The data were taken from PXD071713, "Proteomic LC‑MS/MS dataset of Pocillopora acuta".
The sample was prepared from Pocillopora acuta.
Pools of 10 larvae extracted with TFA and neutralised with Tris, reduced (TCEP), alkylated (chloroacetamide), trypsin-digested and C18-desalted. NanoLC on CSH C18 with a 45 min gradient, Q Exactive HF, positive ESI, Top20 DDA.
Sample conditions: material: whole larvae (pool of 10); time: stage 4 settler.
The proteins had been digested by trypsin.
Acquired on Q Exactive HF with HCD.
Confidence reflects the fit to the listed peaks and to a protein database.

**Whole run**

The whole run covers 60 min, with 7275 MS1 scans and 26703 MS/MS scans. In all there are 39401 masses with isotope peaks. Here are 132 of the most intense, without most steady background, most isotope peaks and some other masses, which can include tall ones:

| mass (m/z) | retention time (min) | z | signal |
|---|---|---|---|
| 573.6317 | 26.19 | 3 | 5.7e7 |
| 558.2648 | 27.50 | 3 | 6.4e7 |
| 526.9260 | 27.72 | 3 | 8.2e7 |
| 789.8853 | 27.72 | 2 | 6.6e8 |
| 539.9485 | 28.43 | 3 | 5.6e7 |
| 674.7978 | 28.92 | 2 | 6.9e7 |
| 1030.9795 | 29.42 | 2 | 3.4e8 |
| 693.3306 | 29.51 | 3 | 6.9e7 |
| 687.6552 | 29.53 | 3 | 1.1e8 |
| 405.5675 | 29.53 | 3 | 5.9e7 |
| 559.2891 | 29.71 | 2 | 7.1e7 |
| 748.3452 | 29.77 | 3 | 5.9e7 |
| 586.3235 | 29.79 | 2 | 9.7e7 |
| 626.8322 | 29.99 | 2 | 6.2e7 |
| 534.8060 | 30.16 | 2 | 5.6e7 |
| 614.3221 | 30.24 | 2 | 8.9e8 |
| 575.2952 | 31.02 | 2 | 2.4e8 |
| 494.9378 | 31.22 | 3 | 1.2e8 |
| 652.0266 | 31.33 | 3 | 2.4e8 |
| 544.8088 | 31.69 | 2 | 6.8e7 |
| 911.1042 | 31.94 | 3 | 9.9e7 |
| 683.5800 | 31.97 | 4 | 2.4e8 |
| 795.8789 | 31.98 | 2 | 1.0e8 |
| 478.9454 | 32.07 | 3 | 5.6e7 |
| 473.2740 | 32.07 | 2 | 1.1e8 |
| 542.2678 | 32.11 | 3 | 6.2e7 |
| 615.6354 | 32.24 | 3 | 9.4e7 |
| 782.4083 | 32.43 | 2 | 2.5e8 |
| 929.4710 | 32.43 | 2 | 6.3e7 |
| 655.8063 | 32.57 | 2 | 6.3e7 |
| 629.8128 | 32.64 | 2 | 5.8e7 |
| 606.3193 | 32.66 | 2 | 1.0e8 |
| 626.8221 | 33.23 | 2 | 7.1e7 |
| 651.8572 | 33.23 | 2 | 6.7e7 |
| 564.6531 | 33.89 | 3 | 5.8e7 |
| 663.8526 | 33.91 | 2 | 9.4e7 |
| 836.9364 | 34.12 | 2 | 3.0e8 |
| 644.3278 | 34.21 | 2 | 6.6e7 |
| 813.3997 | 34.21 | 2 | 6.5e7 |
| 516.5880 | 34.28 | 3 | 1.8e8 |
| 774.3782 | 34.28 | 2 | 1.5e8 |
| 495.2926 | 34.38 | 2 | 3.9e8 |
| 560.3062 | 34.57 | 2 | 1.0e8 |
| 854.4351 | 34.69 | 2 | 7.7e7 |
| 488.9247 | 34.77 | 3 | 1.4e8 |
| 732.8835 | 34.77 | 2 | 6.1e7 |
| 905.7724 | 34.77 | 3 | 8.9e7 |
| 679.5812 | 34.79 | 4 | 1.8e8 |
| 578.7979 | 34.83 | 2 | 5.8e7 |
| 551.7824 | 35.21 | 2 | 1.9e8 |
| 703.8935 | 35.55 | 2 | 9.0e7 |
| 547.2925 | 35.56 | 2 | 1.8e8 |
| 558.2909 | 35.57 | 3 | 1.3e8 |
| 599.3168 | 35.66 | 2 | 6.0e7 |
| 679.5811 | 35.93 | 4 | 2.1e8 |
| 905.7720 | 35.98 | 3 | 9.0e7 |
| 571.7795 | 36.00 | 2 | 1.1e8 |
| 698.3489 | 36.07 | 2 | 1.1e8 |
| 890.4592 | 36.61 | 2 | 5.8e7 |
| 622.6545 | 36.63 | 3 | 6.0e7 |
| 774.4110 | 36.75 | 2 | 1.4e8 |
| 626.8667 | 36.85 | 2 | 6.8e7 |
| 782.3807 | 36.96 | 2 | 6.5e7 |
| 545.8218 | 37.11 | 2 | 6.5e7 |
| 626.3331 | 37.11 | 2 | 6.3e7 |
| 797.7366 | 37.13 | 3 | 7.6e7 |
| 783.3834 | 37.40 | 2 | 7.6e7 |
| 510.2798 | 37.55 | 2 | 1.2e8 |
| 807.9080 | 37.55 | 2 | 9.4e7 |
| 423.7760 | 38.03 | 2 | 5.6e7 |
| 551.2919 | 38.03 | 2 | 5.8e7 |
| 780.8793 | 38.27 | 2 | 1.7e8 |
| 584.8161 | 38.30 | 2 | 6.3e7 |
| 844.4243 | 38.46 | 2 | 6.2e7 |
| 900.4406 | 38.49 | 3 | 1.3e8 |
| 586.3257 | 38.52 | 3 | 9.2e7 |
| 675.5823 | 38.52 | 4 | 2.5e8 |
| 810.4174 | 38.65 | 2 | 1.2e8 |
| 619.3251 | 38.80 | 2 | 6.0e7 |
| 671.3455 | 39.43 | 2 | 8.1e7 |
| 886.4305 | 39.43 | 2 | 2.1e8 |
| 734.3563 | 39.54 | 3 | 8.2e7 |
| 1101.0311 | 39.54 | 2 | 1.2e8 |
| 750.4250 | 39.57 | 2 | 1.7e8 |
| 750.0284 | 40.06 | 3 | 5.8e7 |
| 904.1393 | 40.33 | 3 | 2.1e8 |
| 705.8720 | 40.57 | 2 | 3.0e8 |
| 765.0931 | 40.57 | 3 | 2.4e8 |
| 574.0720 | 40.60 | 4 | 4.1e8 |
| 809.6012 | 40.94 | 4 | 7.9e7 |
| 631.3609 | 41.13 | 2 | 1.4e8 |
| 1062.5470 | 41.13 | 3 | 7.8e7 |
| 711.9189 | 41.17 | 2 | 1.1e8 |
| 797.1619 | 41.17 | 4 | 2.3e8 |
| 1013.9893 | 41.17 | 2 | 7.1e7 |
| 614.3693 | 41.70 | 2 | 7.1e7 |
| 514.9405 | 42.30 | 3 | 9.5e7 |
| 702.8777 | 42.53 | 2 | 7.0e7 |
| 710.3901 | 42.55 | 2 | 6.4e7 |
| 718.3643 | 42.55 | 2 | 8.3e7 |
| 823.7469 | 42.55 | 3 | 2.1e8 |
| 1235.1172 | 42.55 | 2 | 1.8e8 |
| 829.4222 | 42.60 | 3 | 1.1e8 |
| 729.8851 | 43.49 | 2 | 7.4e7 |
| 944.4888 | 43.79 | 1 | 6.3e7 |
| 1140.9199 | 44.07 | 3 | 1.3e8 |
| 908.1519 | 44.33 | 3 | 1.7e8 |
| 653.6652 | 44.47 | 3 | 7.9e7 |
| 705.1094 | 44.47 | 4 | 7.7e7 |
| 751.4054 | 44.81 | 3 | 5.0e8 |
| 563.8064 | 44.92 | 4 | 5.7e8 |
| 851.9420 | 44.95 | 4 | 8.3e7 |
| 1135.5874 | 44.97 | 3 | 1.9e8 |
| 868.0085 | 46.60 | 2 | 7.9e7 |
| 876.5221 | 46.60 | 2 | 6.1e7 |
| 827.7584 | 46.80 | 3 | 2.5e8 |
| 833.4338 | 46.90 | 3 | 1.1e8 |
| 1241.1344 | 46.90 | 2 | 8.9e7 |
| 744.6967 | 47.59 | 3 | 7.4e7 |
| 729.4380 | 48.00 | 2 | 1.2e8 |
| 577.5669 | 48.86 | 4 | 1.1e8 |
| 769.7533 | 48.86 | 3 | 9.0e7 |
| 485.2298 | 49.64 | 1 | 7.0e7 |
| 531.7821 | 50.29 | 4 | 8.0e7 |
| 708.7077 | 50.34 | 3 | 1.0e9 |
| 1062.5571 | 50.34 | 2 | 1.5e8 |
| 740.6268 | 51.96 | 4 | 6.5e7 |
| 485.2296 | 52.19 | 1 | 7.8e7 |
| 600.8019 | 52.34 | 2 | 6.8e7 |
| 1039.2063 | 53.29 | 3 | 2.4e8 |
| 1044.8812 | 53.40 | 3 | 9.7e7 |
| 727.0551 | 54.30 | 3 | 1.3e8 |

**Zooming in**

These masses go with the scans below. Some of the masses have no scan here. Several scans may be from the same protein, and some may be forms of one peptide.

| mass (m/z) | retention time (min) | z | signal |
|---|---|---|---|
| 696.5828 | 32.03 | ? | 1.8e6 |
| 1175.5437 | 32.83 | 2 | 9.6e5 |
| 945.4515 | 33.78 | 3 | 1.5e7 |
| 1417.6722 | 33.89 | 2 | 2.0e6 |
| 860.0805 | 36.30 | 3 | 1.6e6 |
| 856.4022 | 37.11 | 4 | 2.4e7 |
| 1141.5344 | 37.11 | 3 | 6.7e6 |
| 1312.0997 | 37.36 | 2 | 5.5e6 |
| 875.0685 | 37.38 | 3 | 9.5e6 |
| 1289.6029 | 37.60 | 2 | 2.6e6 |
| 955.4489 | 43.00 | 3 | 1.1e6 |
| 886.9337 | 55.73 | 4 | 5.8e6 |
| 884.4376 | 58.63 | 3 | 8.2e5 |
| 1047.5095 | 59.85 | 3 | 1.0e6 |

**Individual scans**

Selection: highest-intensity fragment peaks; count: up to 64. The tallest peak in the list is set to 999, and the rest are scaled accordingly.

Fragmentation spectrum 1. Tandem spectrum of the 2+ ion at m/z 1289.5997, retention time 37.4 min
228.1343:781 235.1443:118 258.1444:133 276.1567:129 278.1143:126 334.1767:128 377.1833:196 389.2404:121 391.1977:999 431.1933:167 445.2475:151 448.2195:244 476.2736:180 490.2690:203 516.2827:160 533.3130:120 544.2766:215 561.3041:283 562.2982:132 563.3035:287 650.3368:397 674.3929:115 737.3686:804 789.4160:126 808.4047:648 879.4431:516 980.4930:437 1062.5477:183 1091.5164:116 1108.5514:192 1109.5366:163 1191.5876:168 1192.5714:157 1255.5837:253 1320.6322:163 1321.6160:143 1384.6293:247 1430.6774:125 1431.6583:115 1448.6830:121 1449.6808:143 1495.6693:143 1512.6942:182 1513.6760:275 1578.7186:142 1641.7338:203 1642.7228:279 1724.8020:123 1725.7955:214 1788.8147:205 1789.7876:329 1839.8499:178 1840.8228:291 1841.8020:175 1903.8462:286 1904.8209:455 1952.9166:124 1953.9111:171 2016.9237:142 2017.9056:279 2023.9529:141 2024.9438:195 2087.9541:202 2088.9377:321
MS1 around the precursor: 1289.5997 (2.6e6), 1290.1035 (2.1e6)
Peptide: LNYVALDFEQ[Deamidated]EM[Oxidation]QTAASSSSLEK
Reliability: 0.60
Other contenders: LNYVALDFEQEM[Oxidation]QTAASSSSLEK with an M+1 precursor (prob. 0.35)
The 1 Da shift has two readings: isotope or deamidation.
Interpreted peaks under the best match: 276.1567 = y2 +EK, 389.2404 = y3 +L, 476.2736 = y4 +S, 563.3035 = y5 +S, 650.3368 = y6 +S, 737.3686 = y7 +S, 808.4047 = y8 +A, 879.4431 = y9 +A, 980.4930 = y10 +T, 1108.5514 = y11 +Q, 1255.5837 = y12 +M[Oxidation], 1384.6293 = y13 +E, 1513.6760 = y14 +Q[Deamidated], 1642.7228 = y15 +E, 1789.7876 = y16 +F, 1904.8209 = y17 +D, 2017.9056 = y18 +L, 2088.9377 = y19 +A, 228.1343 = b2 +LN, 391.1977 = b3 +Y, 490.2690 = b4 +V, 561.3041 = b5 +A, 674.3929 = b6 +L, 789.4160 = b7 +D, 258.1444 = y2-H2O, 1091.5164 = y11-NH3, 1191.5876 = y12-CH4SO, 1320.6322 = y13-CH4SO, 1449.6808 = y14-CH4SO, 1495.6693 = y14-H2O, 1578.7186 = y15-CH4SO, 1725.7955 = y16-CH4SO, 1840.8228 = y17-CH4SO, 2024.9438 = y19-CH4SO, 544.2766 = b5-NH3, 533.3130 = a5, 278.1143 = internal NY, 334.1767 = internal YVA, 377.1833 = internal NYV, 448.2195 = internal NYVA

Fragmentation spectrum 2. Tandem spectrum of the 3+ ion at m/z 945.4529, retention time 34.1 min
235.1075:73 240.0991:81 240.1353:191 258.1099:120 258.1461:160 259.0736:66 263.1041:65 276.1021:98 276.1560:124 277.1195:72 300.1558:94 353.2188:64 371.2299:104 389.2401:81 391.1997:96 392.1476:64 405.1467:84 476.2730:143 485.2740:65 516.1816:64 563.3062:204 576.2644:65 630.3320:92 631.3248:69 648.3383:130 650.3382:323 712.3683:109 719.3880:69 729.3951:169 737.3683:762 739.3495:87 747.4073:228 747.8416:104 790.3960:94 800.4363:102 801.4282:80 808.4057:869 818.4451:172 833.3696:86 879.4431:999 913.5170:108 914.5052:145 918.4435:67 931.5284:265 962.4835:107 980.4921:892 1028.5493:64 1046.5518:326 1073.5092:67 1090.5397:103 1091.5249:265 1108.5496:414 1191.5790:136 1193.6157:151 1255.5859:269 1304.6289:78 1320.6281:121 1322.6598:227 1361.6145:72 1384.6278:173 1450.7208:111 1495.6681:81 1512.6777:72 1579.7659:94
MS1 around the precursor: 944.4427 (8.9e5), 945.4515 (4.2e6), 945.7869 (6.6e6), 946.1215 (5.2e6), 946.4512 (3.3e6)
Peptide: EKLNYVALDFEQEM[Oxidation]QTAASSSSLEK
Reliability: 0.99
Interpreted peaks: 276.1560 = y2 +EK, 389.2401 = y3 +L, 476.2730 = y4 +S, 563.3062 = y5 +S, 650.3382 = y6 +S, 737.3683 = y7 +S, 808.4057 = y8 +A, 879.4431 = y9 +A, 980.4921 = y10 +T, 1108.5496 = y11 +Q, 1255.5859 = y12 +M[Oxidation], 1384.6278 = y13 +E, 1512.6777 = y14 +Q, 258.1461 = b2 +EK, 371.2299 = b3 +L, 485.2740 = b4 +N, 648.3383 = b5 +Y, 747.4073 = b6 +V, 818.4451 = b7 +A, 931.5284 = b8 +L, 1046.5518 = b9 +D, 1193.6157 = b10 +F, 1322.6598 = b11 +E, 1450.7208 = b12 +Q, 1579.7659 = b13 +E, 790.3960 = b13 2+, 962.4835 = y10-H2O, 1090.5397 = y11-H2O, 1091.5249 = y11-NH3, 1320.6281 = y13-CH4SO, 1495.6681 = y14-NH3, 747.8416 = y14-H2O 2+, 240.1353 = b2-H2O, 353.2188 = b3-H2O, 630.3320 = b5-H2O, 729.3951 = b6-H2O, 800.4363 = b7-H2O, 913.5170 = b8-H2O, 914.5052 = b8-NH3, 1028.5493 = b9-H2O, 235.1075 = internal DF-CO, 240.0991 = internal EQ-H2O, 258.1099 = internal EQ, 263.1041 = internal DF, 276.1021 = internal M[Oxidation]Q, 277.1195 = internal FE, 300.1558 = internal ALD, 391.1997 = internal LNY, 392.1476 = internal DFE, 405.1467 = internal QEM[Oxidation]

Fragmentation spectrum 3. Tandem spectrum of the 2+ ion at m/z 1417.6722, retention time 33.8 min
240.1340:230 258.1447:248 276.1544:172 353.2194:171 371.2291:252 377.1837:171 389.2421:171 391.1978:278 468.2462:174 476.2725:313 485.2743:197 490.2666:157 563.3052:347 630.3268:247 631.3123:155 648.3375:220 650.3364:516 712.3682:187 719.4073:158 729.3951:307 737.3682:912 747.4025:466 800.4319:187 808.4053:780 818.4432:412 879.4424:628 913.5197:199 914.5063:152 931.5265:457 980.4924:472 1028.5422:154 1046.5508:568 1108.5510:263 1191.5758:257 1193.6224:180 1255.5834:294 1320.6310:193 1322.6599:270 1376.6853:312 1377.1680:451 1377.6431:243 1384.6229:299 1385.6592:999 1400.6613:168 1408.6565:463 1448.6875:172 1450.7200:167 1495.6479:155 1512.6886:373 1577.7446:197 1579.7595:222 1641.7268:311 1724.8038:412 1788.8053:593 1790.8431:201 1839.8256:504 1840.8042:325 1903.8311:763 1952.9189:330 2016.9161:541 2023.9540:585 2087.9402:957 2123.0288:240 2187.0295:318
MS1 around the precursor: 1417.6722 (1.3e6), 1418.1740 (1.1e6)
The same neutral mass as scan 2, in a different charge state and at about the same time. The peaks in common include that scan's y7, y8, y9, y10, y11, y12, y13 and y14.
Peptide: EKLNYVALDFEQEM[Oxidation]QTAASSSSLEK
Reliability: 0.99
Interpreted peaks: 276.1544 = y2 +EK, 389.2421 = y3 +L, 476.2725 = y4 +S, 563.3052 = y5 +S, 650.3364 = y6 +S, 737.3682 = y7 +S, 808.4053 = y8 +A, 879.4424 = y9 +A, 980.4924 = y10 +T, 1108.5510 = y11 +Q, 1255.5834 = y12 +M[Oxidation], 1384.6229 = y13 +E, 1512.6886 = y14 +Q, 1641.7268 = y15 +E, 1788.8053 = y16 +F, 1903.8311 = y17 +D, 2016.9161 = y18 +L, 2087.9402 = y19 +A, 2187.0295 = y20 +V, 258.1447 = b2 +EK, 371.2291 = b3 +L, 485.2743 = b4 +N, 648.3375 = b5 +Y, 747.4025 = b6 +V, 818.4432 = b7 +A, 931.5265 = b8 +L, 1046.5508 = b9 +D, 1193.6224 = b10 +F, 1322.6599 = b11 +E, 1450.7200 = b12 +Q, 1579.7595 = b13 +E, 1320.6310 = y13-CH4SO, 1448.6875 = y14-CH4SO, 1495.6479 = y14-NH3, 1724.8038 = y16-CH4SO, 1839.8256 = y17-CH4SO, 1952.9189 = y18-CH4SO, 2023.9540 = y19-CH4SO, 2123.0288 = y20-CH4SO, 240.1340 = b2-H2O, 353.2194 = b3-H2O, 468.2462 = b4-NH3, 630.3268 = b5-H2O, 631.3123 = b5-NH3, 729.3951 = b6-H2O, 800.4319 = b7-H2O, 913.5197 = b8-H2O, 914.5063 = b8-NH3, 1028.5422 = b9-H2O, 719.4073 = a6, 1408.6565 = p-H2O 2+, 377.1837 = internal NYV, 391.1978 = internal LNY, 490.2666 = internal LNYV

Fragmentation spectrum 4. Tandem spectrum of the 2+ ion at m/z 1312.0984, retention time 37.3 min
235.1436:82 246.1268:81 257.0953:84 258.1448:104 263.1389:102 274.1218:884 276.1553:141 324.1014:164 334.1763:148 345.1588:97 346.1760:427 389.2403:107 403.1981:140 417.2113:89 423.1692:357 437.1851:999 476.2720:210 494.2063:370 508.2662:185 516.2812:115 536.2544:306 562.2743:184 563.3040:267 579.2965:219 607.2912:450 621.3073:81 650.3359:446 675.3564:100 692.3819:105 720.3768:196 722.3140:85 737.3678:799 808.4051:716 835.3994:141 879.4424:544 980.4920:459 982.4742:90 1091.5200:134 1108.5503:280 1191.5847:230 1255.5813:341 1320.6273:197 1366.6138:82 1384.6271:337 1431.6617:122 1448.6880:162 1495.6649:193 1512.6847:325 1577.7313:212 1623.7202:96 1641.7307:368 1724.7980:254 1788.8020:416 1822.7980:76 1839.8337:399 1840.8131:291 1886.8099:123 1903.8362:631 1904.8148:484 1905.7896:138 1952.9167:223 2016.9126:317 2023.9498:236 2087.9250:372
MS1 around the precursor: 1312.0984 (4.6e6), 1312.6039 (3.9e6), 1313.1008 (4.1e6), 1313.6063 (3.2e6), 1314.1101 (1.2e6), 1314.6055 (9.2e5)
Peptide: LC[Carbamidomethyl]YVALDFEQEM[Oxidation]QTAASSSSLEK
Reliability: 0.99
Interpreted peaks: 276.1553 = y2 +EK, 389.2403 = y3 +L, 476.2720 = y4 +S, 563.3040 = y5 +S, 650.3359 = y6 +S, 737.3678 = y7 +S, 808.4051 = y8 +A, 879.4424 = y9 +A, 980.4920 = y10 +T, 1108.5503 = y11 +Q, 1255.5813 = y12 +M[Oxidation], 1384.6271 = y13 +E, 1512.6847 = y14 +Q, 1641.7307 = y15 +E, 1788.8020 = y16 +F, 1903.8362 = y17 +D, 2016.9126 = y18 +L, 274.1218 = b2 +LC[Carbamidomethyl], 437.1851 = b3 +Y, 536.2544 = b4 +V, 607.2912 = b5 +A, 720.3768 = b6 +L, 835.3994 = b7 +D, 982.4742 = b8 +F, 258.1448 = y2-H2O, 1091.5200 = y11-NH3, 1191.5847 = y12-CH4SO, 1320.6273 = y13-CH4SO, 1366.6138 = y13-H2O, 1448.6880 = y14-CH4SO, 1495.6649 = y14-NH3, 1577.7313 = y15-CH4SO, 1623.7202 = y15-H2O, 1724.7980 = y16-CH4SO, 1839.8337 = y17-CH4SO, 1952.9167 = y18-CH4SO, 2023.9498 = y19-CH4SO, 246.1268 = a2, 579.2965 = a5, 692.3819 = a6, 235.1436 = internal YV-CO, 263.1389 = internal YV, 324.1014 = internal C[Carbamidomethyl]Y, 334.1763 = internal YVA, 423.1692 = internal C[Carbamidomethyl]YV, 494.2063 = internal C[Carbamidomethyl]YVA

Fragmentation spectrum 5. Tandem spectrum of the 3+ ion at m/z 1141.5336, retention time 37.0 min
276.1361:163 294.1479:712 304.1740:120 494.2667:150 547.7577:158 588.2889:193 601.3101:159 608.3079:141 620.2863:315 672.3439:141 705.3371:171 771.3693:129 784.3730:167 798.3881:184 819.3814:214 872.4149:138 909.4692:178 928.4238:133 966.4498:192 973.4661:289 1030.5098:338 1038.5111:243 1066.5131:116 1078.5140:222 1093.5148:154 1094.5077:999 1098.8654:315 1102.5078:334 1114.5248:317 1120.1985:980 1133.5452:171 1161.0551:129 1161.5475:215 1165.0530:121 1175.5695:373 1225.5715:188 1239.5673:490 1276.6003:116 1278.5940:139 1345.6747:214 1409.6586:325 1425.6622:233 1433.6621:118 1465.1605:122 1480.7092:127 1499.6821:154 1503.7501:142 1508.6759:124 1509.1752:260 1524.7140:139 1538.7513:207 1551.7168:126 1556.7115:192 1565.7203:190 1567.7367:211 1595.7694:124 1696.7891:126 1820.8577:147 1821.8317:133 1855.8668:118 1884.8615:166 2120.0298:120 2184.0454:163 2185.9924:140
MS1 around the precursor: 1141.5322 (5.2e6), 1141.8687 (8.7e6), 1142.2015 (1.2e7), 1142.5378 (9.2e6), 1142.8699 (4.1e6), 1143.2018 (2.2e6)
Peptide: FRAPEAM[Oxidation]FQPSFLGMESAGIHETTYNSIM[Oxidation]K
Reliability: 0.99
Interpreted peaks: 294.1479 = y2 +M[Oxidation]K, 494.2667 = y4 +SI, 608.3079 = y5 +N, 771.3693 = y6 +Y, 872.4149 = y7 +T, 973.4661 = y8 +T, 1102.5078 = y9 +E, 1239.5673 = y10 +H, 620.2863 = y10 2+, 1409.6586 = y12 +GI, 705.3371 = y12 2+, 1480.7092 = y13 +A, 1567.7367 = y14 +S, 784.3730 = y14 2+, 1696.7891 = y15 +E, 1884.8615 = y17 +GM, 1165.0530 = y21 2+, 1524.7140 = y27 2+, 304.1740 = b2 +FR, 601.3101 = b5 +APE, 672.3439 = b6 +A, 819.3814 = b7 +M[Oxidation], 966.4498 = b8 +F, 1094.5077 = b9 +Q, 547.7577 = b9 2+, 1278.5940 = b11 +PS, 1425.6622 = b12 +F, 1538.7513 = b13 +L, 1595.7694 = b14 +G, 798.3881 = b14 2+, 1855.8668 = b16 +ME, 928.4238 = b16 2+, 2184.0454 = b20, 1161.0551 = b21 2+ +H, 1225.5715 = b22 2+ +E, 1465.1605 = b26 2+, 1508.6759 = b27 2+ +S, 276.1361 = y2-H2O, 909.4692 = y8-CH4SO, 1038.5111 = y9-CH4SO, 1175.5695 = y10-CH4SO, 588.2889 = y10-CH4SO 2+, 1345.6747 = y12-CH4SO, 1503.7501 = y14-CH4SO, 1820.8577 = y17-CH4SO, 1551.7168 = y28-NH3 2+, 1030.5098 = b9-CH4SO, 2120.0298 = b20-CH4SO, 1499.6821 = b27-H2O 2+, 1556.7115 = b28-NH3 2+, 1066.5131 = a9, 1120.1985 = p-CH4SO 3+, 1161.5475 = b21 2+ iso1, 1509.1752 = b27 2+ iso1

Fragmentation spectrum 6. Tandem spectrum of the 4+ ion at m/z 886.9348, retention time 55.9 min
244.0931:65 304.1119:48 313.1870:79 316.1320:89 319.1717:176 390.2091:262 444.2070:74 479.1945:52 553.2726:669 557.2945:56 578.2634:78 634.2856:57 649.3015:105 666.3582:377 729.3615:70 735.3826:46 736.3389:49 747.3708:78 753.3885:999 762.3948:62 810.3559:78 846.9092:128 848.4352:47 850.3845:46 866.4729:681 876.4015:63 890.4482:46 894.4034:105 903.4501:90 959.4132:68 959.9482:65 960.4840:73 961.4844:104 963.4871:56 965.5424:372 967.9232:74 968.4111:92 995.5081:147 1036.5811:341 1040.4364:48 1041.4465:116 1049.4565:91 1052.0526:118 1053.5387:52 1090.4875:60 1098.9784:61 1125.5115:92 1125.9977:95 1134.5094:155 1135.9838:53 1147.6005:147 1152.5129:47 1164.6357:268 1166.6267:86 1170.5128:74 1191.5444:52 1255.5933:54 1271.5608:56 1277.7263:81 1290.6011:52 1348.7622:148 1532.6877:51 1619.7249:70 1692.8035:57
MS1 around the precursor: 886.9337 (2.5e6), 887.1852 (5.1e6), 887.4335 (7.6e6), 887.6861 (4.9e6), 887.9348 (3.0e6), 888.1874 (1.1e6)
Peptide: EKM[Dioxidation]TQIMFETFNSPAM[Oxidation]YVAIQAVLSLYASGR
Reliability: 0.45
Other contenders: EKMTQIM[Dioxidation]FETFNSPAM[Oxidation]YVAIQAVLSLYASGR (prob. 0.35); something unlisted (prob. 0.20)
The peaks do not settle the modification site.
Interpreted peaks under the best match: 319.1717 = y3 +SGR, 390.2091 = y4 +A, 553.2726 = y5 +Y, 666.3582 = y6 +L, 753.3885 = y7 +S, 866.4729 = y8 +L, 965.5424 = y9 +V, 1036.5811 = y10 +A, 1164.6357 = y11 +Q, 1277.7263 = y12 +I, 1348.7622 = y13 +A, 894.4034 = b7, 1170.5128 = b9 +FE, 1271.5608 = b10 +T, 1532.6877 = b12 +FN, 1619.7249 = b13 +S, 810.3559 = b13 2+, 967.9232 = b16 2+ +PAM[Oxidation], 1049.4565 = b17 2+ +Y, 1098.9784 = b18 2+ +V, 1134.5094 = b19 2+ +A, 1290.6011 = b22 2+ +IQA, 735.3826 = y7-H2O, 1147.6005 = y11-NH3, 876.4015 = b7-H2O, 1152.5129 = b9-H2O, 850.3845 = b14-NH3 2+, 959.4132 = b16-NH3 2+, 1040.4364 = b17-H2O 2+, 1090.4875 = b18-NH3 2+, 1125.5115 = b19-H2O 2+, 1125.9977 = b19-NH3 2+, 313.1870 = internal AIQ, 316.1320 = internal PAM[Oxidation], 479.1945 = internal PAM[Oxidation]Y, 578.2634 = internal PAM[Oxidation]YV, 649.3015 = internal PAM[Oxidation]YVA

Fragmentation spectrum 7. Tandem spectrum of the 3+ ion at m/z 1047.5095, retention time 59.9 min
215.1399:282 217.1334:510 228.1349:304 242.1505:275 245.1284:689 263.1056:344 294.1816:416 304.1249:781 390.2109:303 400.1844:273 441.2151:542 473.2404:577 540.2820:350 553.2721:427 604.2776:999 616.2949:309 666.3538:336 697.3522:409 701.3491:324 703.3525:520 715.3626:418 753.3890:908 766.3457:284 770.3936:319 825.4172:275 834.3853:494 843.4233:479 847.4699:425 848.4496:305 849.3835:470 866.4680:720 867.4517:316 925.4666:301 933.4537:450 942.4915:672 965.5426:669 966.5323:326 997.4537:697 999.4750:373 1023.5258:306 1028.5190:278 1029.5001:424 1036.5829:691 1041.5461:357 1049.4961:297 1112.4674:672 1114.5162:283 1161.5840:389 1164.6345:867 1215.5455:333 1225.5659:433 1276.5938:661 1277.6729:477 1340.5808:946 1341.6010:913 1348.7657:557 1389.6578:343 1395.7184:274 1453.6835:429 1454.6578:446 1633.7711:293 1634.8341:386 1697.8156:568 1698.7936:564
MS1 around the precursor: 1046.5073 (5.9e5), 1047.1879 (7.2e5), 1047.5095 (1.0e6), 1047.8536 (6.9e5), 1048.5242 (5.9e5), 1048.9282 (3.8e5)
Peptide: TQIM[Oxidation]FETFNSPAM[Oxidation]YVAIQAVLSLYASGR
Reliability: 0.90
Interpreted peaks: 390.2109 = y4, 553.2721 = y5 +Y, 666.3538 = y6 +L, 753.3890 = y7 +S, 866.4680 = y8 +L, 965.5426 = y9 +V, 1036.5829 = y10 +A, 1164.6345 = y11 +Q, 1348.7657 = y13 +AI, 933.4537 = y25 3+, 766.3457 = b6, 1215.5455 = b10, 848.4496 = y8-H2O, 849.3835 = b7-H2O
Probably mixed in: ASLSEGAVQVVAVNDPFIDLDYMVYM[Oxidation]FK (3+, m/z 1046.51): 294.1816 = y2, 441.2151 = y3, 604.2776 = y4, 616.2949 = b7, 703.3525 = y5, 715.3626 = b8, 834.3853 = y6, 843.4233 = b9, 942.4915 = b10, 997.4537 = y7, 1225.5659 = y9, 1453.6835 = y11

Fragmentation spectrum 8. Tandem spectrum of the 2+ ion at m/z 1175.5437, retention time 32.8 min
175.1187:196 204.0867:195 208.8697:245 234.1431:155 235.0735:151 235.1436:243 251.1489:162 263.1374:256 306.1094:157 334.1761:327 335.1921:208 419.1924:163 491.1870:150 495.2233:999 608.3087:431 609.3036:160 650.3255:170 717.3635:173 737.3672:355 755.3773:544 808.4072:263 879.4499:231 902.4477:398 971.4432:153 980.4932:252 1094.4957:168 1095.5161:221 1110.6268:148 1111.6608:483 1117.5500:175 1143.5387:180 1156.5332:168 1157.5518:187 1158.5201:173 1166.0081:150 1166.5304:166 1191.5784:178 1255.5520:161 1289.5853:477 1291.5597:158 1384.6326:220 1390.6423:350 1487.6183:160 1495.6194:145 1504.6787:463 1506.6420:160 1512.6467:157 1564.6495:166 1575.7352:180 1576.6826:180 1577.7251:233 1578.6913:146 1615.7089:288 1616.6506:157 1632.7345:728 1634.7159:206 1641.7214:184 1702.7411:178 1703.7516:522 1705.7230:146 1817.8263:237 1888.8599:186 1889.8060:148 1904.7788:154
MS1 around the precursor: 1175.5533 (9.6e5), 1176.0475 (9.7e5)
Against scan 4, this peptide measures about 273.11 Da lighter. The peaks in common include scan 4's y6, y7, y8, y9, y10, y13 and y15. Moved by the same mass: that scan's b4 to 263.1374 (b2 here), b5 to 334.1761 (b3 here).
Peptide: YVALDFEQEM[Oxidation]QTAASSSSLEK
Reliability: 0.99
Interpreted peaks: 650.3255 = y6, 737.3672 = y7 +S, 808.4072 = y8 +A, 879.4499 = y9 +A, 980.4932 = y10 +T, 1384.6326 = y13 +EM[Oxidation]Q, 1641.7214 = y15 +EQ, 263.1374 = b2 +YV, 334.1761 = b3 +A, 1095.5161 = b9, 1577.7251 = y15-CH4SO, 235.1436 = a2, 1143.5387 = p-CH4SO 2+, 1166.5304 = p-H2O 2+

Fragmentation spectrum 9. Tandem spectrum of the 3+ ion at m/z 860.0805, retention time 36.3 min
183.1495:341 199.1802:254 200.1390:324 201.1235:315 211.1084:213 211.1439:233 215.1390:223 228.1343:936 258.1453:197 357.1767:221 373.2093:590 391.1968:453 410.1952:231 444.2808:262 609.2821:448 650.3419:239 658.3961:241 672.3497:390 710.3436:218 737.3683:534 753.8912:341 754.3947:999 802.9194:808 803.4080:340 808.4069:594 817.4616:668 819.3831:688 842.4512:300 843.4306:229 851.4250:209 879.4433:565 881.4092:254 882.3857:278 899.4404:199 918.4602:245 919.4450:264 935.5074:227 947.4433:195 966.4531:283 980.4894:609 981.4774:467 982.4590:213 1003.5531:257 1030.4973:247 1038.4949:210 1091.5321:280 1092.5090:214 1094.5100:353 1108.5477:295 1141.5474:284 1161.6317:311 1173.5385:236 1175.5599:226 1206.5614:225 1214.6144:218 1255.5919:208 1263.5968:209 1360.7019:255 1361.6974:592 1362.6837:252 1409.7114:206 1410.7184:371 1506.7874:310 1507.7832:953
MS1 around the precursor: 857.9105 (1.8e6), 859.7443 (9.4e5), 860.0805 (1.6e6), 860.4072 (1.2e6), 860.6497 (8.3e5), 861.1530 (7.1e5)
Peptide: LNYVALDFEQEM[Oxidation]QTAASSSSLEK with an M+1 precursor
Reliability: 0.90
Interpreted peaks: 650.3419 = y6, 737.3683 = y7 +S, 808.4069 = y8 +A, 879.4433 = y9 +A, 980.4894 = y10 +T, 1108.5477 = y11 +Q, 1255.5919 = y12 +M[Oxidation], 228.1343 = b2 +LN, 391.1968 = b3 +Y, 258.1453 = y2-H2O, 1091.5321 = y11-NH3, 211.1084 = b2-NH3, 200.1390 = a2

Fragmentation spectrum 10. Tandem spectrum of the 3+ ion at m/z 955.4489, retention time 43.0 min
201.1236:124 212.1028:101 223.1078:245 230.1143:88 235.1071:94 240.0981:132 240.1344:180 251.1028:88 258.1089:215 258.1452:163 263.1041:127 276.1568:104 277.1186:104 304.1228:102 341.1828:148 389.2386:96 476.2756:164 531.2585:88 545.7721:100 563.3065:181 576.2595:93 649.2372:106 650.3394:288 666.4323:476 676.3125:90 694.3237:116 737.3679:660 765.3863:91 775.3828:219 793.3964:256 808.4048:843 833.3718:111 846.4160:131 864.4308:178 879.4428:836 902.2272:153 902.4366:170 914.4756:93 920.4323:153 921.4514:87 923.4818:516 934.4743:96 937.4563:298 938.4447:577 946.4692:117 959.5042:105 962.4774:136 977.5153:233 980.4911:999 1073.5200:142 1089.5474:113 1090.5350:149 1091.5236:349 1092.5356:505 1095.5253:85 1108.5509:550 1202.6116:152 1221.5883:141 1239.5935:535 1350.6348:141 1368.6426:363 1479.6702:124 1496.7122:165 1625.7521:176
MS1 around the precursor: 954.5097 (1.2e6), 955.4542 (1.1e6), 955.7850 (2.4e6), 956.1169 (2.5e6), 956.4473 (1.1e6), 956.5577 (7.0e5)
Against scan 4, this peptide measures about 241.14 Da heavier. The peaks in common include that scan's y4, y5, y6, y7, y8, y9, y10 and y11.
Peptide: EKLC[Carbamidomethyl]YVALDFEQEMQTAASSSSLEK
Reliability: 0.95
Interpreted peaks: 276.1568 = y2 +EK, 389.2386 = y3 +L, 476.2756 = y4 +S, 563.3065 = y5 +S, 650.3394 = y6 +S, 737.3679 = y7 +S, 808.4048 = y8 +A, 879.4428 = y9 +A, 980.4911 = y10 +T, 1108.5509 = y11 +Q, 258.1452 = b2 +EK, 531.2585 = b4 +LC[Carbamidomethyl], 694.3237 = b5 +Y, 793.3964 = b6 +V, 864.4308 = b7 +A, 977.5153 = b8 +L, 1092.5356 = b9 +D, 1368.6426 = b11 +FE, 1496.7122 = b12 +Q, 1625.7521 = b13 +E, 962.4774 = y10-H2O, 1090.5350 = y11-H2O, 1091.5236 = y11-NH3, 545.7721 = y11-H2O 2+, 240.1344 = b2-H2O, 676.3125 = b5-H2O, 775.3828 = b6-H2O, 846.4160 = b7-H2O, 959.5042 = b8-H2O, 1221.5883 = b10-H2O, 1350.6348 = b11-H2O, 201.1236 = internal SL, 212.1028 = internal QT-H2O, 230.1143 = internal QT, 235.1071 = internal DF-CO, 240.0981 = internal EQ-H2O, 258.1089 = internal EQ, 263.1041 = internal DF, 277.1186 = internal FE

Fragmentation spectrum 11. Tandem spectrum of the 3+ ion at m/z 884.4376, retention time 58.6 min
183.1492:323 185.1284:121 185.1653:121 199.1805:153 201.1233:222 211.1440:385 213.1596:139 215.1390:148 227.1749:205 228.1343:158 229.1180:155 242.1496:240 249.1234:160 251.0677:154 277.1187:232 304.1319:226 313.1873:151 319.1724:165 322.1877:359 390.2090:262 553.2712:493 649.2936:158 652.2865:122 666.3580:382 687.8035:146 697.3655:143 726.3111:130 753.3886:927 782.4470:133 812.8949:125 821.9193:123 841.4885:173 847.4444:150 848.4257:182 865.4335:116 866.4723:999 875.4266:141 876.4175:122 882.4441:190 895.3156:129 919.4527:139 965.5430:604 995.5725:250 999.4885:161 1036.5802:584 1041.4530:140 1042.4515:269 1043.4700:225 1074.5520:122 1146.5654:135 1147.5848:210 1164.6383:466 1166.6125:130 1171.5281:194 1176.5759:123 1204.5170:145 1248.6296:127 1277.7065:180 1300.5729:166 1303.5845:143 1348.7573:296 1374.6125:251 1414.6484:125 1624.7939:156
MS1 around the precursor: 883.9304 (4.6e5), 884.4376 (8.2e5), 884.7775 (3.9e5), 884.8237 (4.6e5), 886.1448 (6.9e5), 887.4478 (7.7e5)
Against scan 7, this peptide measures about 489.22 Da lighter. The peaks in common include scan 7's y5, y6, y7, y8, y9, y10, y11 and y13.
Peptide: FETFNSPAM[Oxidation]YVAIQAVLSLYASGR
Reliability: 0.95
Interpreted peaks: 319.1724 = y3 +SGR, 390.2090 = y4 +A, 553.2712 = y5 +Y, 666.3580 = y6 +L, 753.3886 = y7 +S, 866.4723 = y8 +L, 965.5430 = y9 +V, 1036.5802 = y10 +A, 1164.6383 = y11 +Q, 1277.7065 = y12 +I, 1348.7573 = y13 +A, 277.1187 = b2 +FE, 726.3111 = b6, 1303.5845 = b11, 1374.6125 = b12 +A, 249.1234 = a2, 185.1284 = internal AI, 185.1653 = internal VL-CO, 201.1233 = internal LS, 213.1596 = internal VL, 242.1496 = internal IQ, 313.1873 = internal AIQ

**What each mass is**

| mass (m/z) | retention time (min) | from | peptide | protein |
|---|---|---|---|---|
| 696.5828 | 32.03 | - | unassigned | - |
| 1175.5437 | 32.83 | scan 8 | YVALDFEQEM[Oxidation]QTAASSSSLEK | Actin, cytoplasmic (A0A3M6TK64) |
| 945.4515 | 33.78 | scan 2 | EKLNYVALDFEQEM[Oxidation]QTAASSSSLEK | Actin, cytoplasmic (A0A3M6TK64) |
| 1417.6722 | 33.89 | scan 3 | EKLNYVALDFEQEM[Oxidation]QTAASSSSLEK | Actin, cytoplasmic (A0A3M6TK64) |
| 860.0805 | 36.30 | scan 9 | LNYVALDFEQEM[Oxidation]QTAASSSSLEK with an M+1 precursor | Actin, cytoplasmic (A0A3M6TK64) |
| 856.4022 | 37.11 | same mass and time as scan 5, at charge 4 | FRAPEAM[Oxidation]FQPSFLGMESAGIHETTYNSIM[Oxidation]K | Actin, cytoplasmic (A0A3M6TK64) |
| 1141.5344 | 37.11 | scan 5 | FRAPEAM[Oxidation]FQPSFLGMESAGIHETTYNSIM[Oxidation]K | Actin, cytoplasmic (A0A3M6TK64) |
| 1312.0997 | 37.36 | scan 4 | LC[Carbamidomethyl]YVALDFEQEM[Oxidation]QTAASSSSLEK | a variant or close relative of Actin, cytoplasmic (A0A3M6TK64) |
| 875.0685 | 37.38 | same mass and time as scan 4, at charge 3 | LC[Carbamidomethyl]YVALDFEQEM[Oxidation]QTAASSSSLEK | a variant or close relative of Actin, cytoplasmic (A0A3M6TK64) |
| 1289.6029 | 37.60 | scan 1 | LNYVALDFEQ[Deamidated]EM[Oxidation]QTAASSSSLEK (uncertain) | Actin, cytoplasmic (A0A3M6TK64) |
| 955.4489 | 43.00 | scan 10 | EKLC[Carbamidomethyl]YVALDFEQEMQTAASSSSLEK | a variant or close relative of Actin, cytoplasmic (A0A3M6TK64) |
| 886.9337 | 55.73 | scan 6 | EKM[Dioxidation]TQIMFETFNSPAM[Oxidation]YVAIQAVLSLYASGR (site uncertain) | Actin, cytoplasmic (A0A3M6TK64) |
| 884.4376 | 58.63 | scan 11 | FETFNSPAM[Oxidation]YVAIQAVLSLYASGR | Actin, cytoplasmic (A0A3M6TK64) |
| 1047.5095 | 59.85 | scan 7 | TQIM[Oxidation]FETFNSPAM[Oxidation]YVAIQAVLSLYASGR | Actin, cytoplasmic (A0A3M6TK64) |

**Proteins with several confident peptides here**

- Scans 1, 2, 3, 4, 5, 6, 7, 8, 9, 10 and 11: 9 peptides of Actin, cytoplasmic (pdam_00019851, A0A3M6TK64, Pocillopora damicornis) or of its close relatives.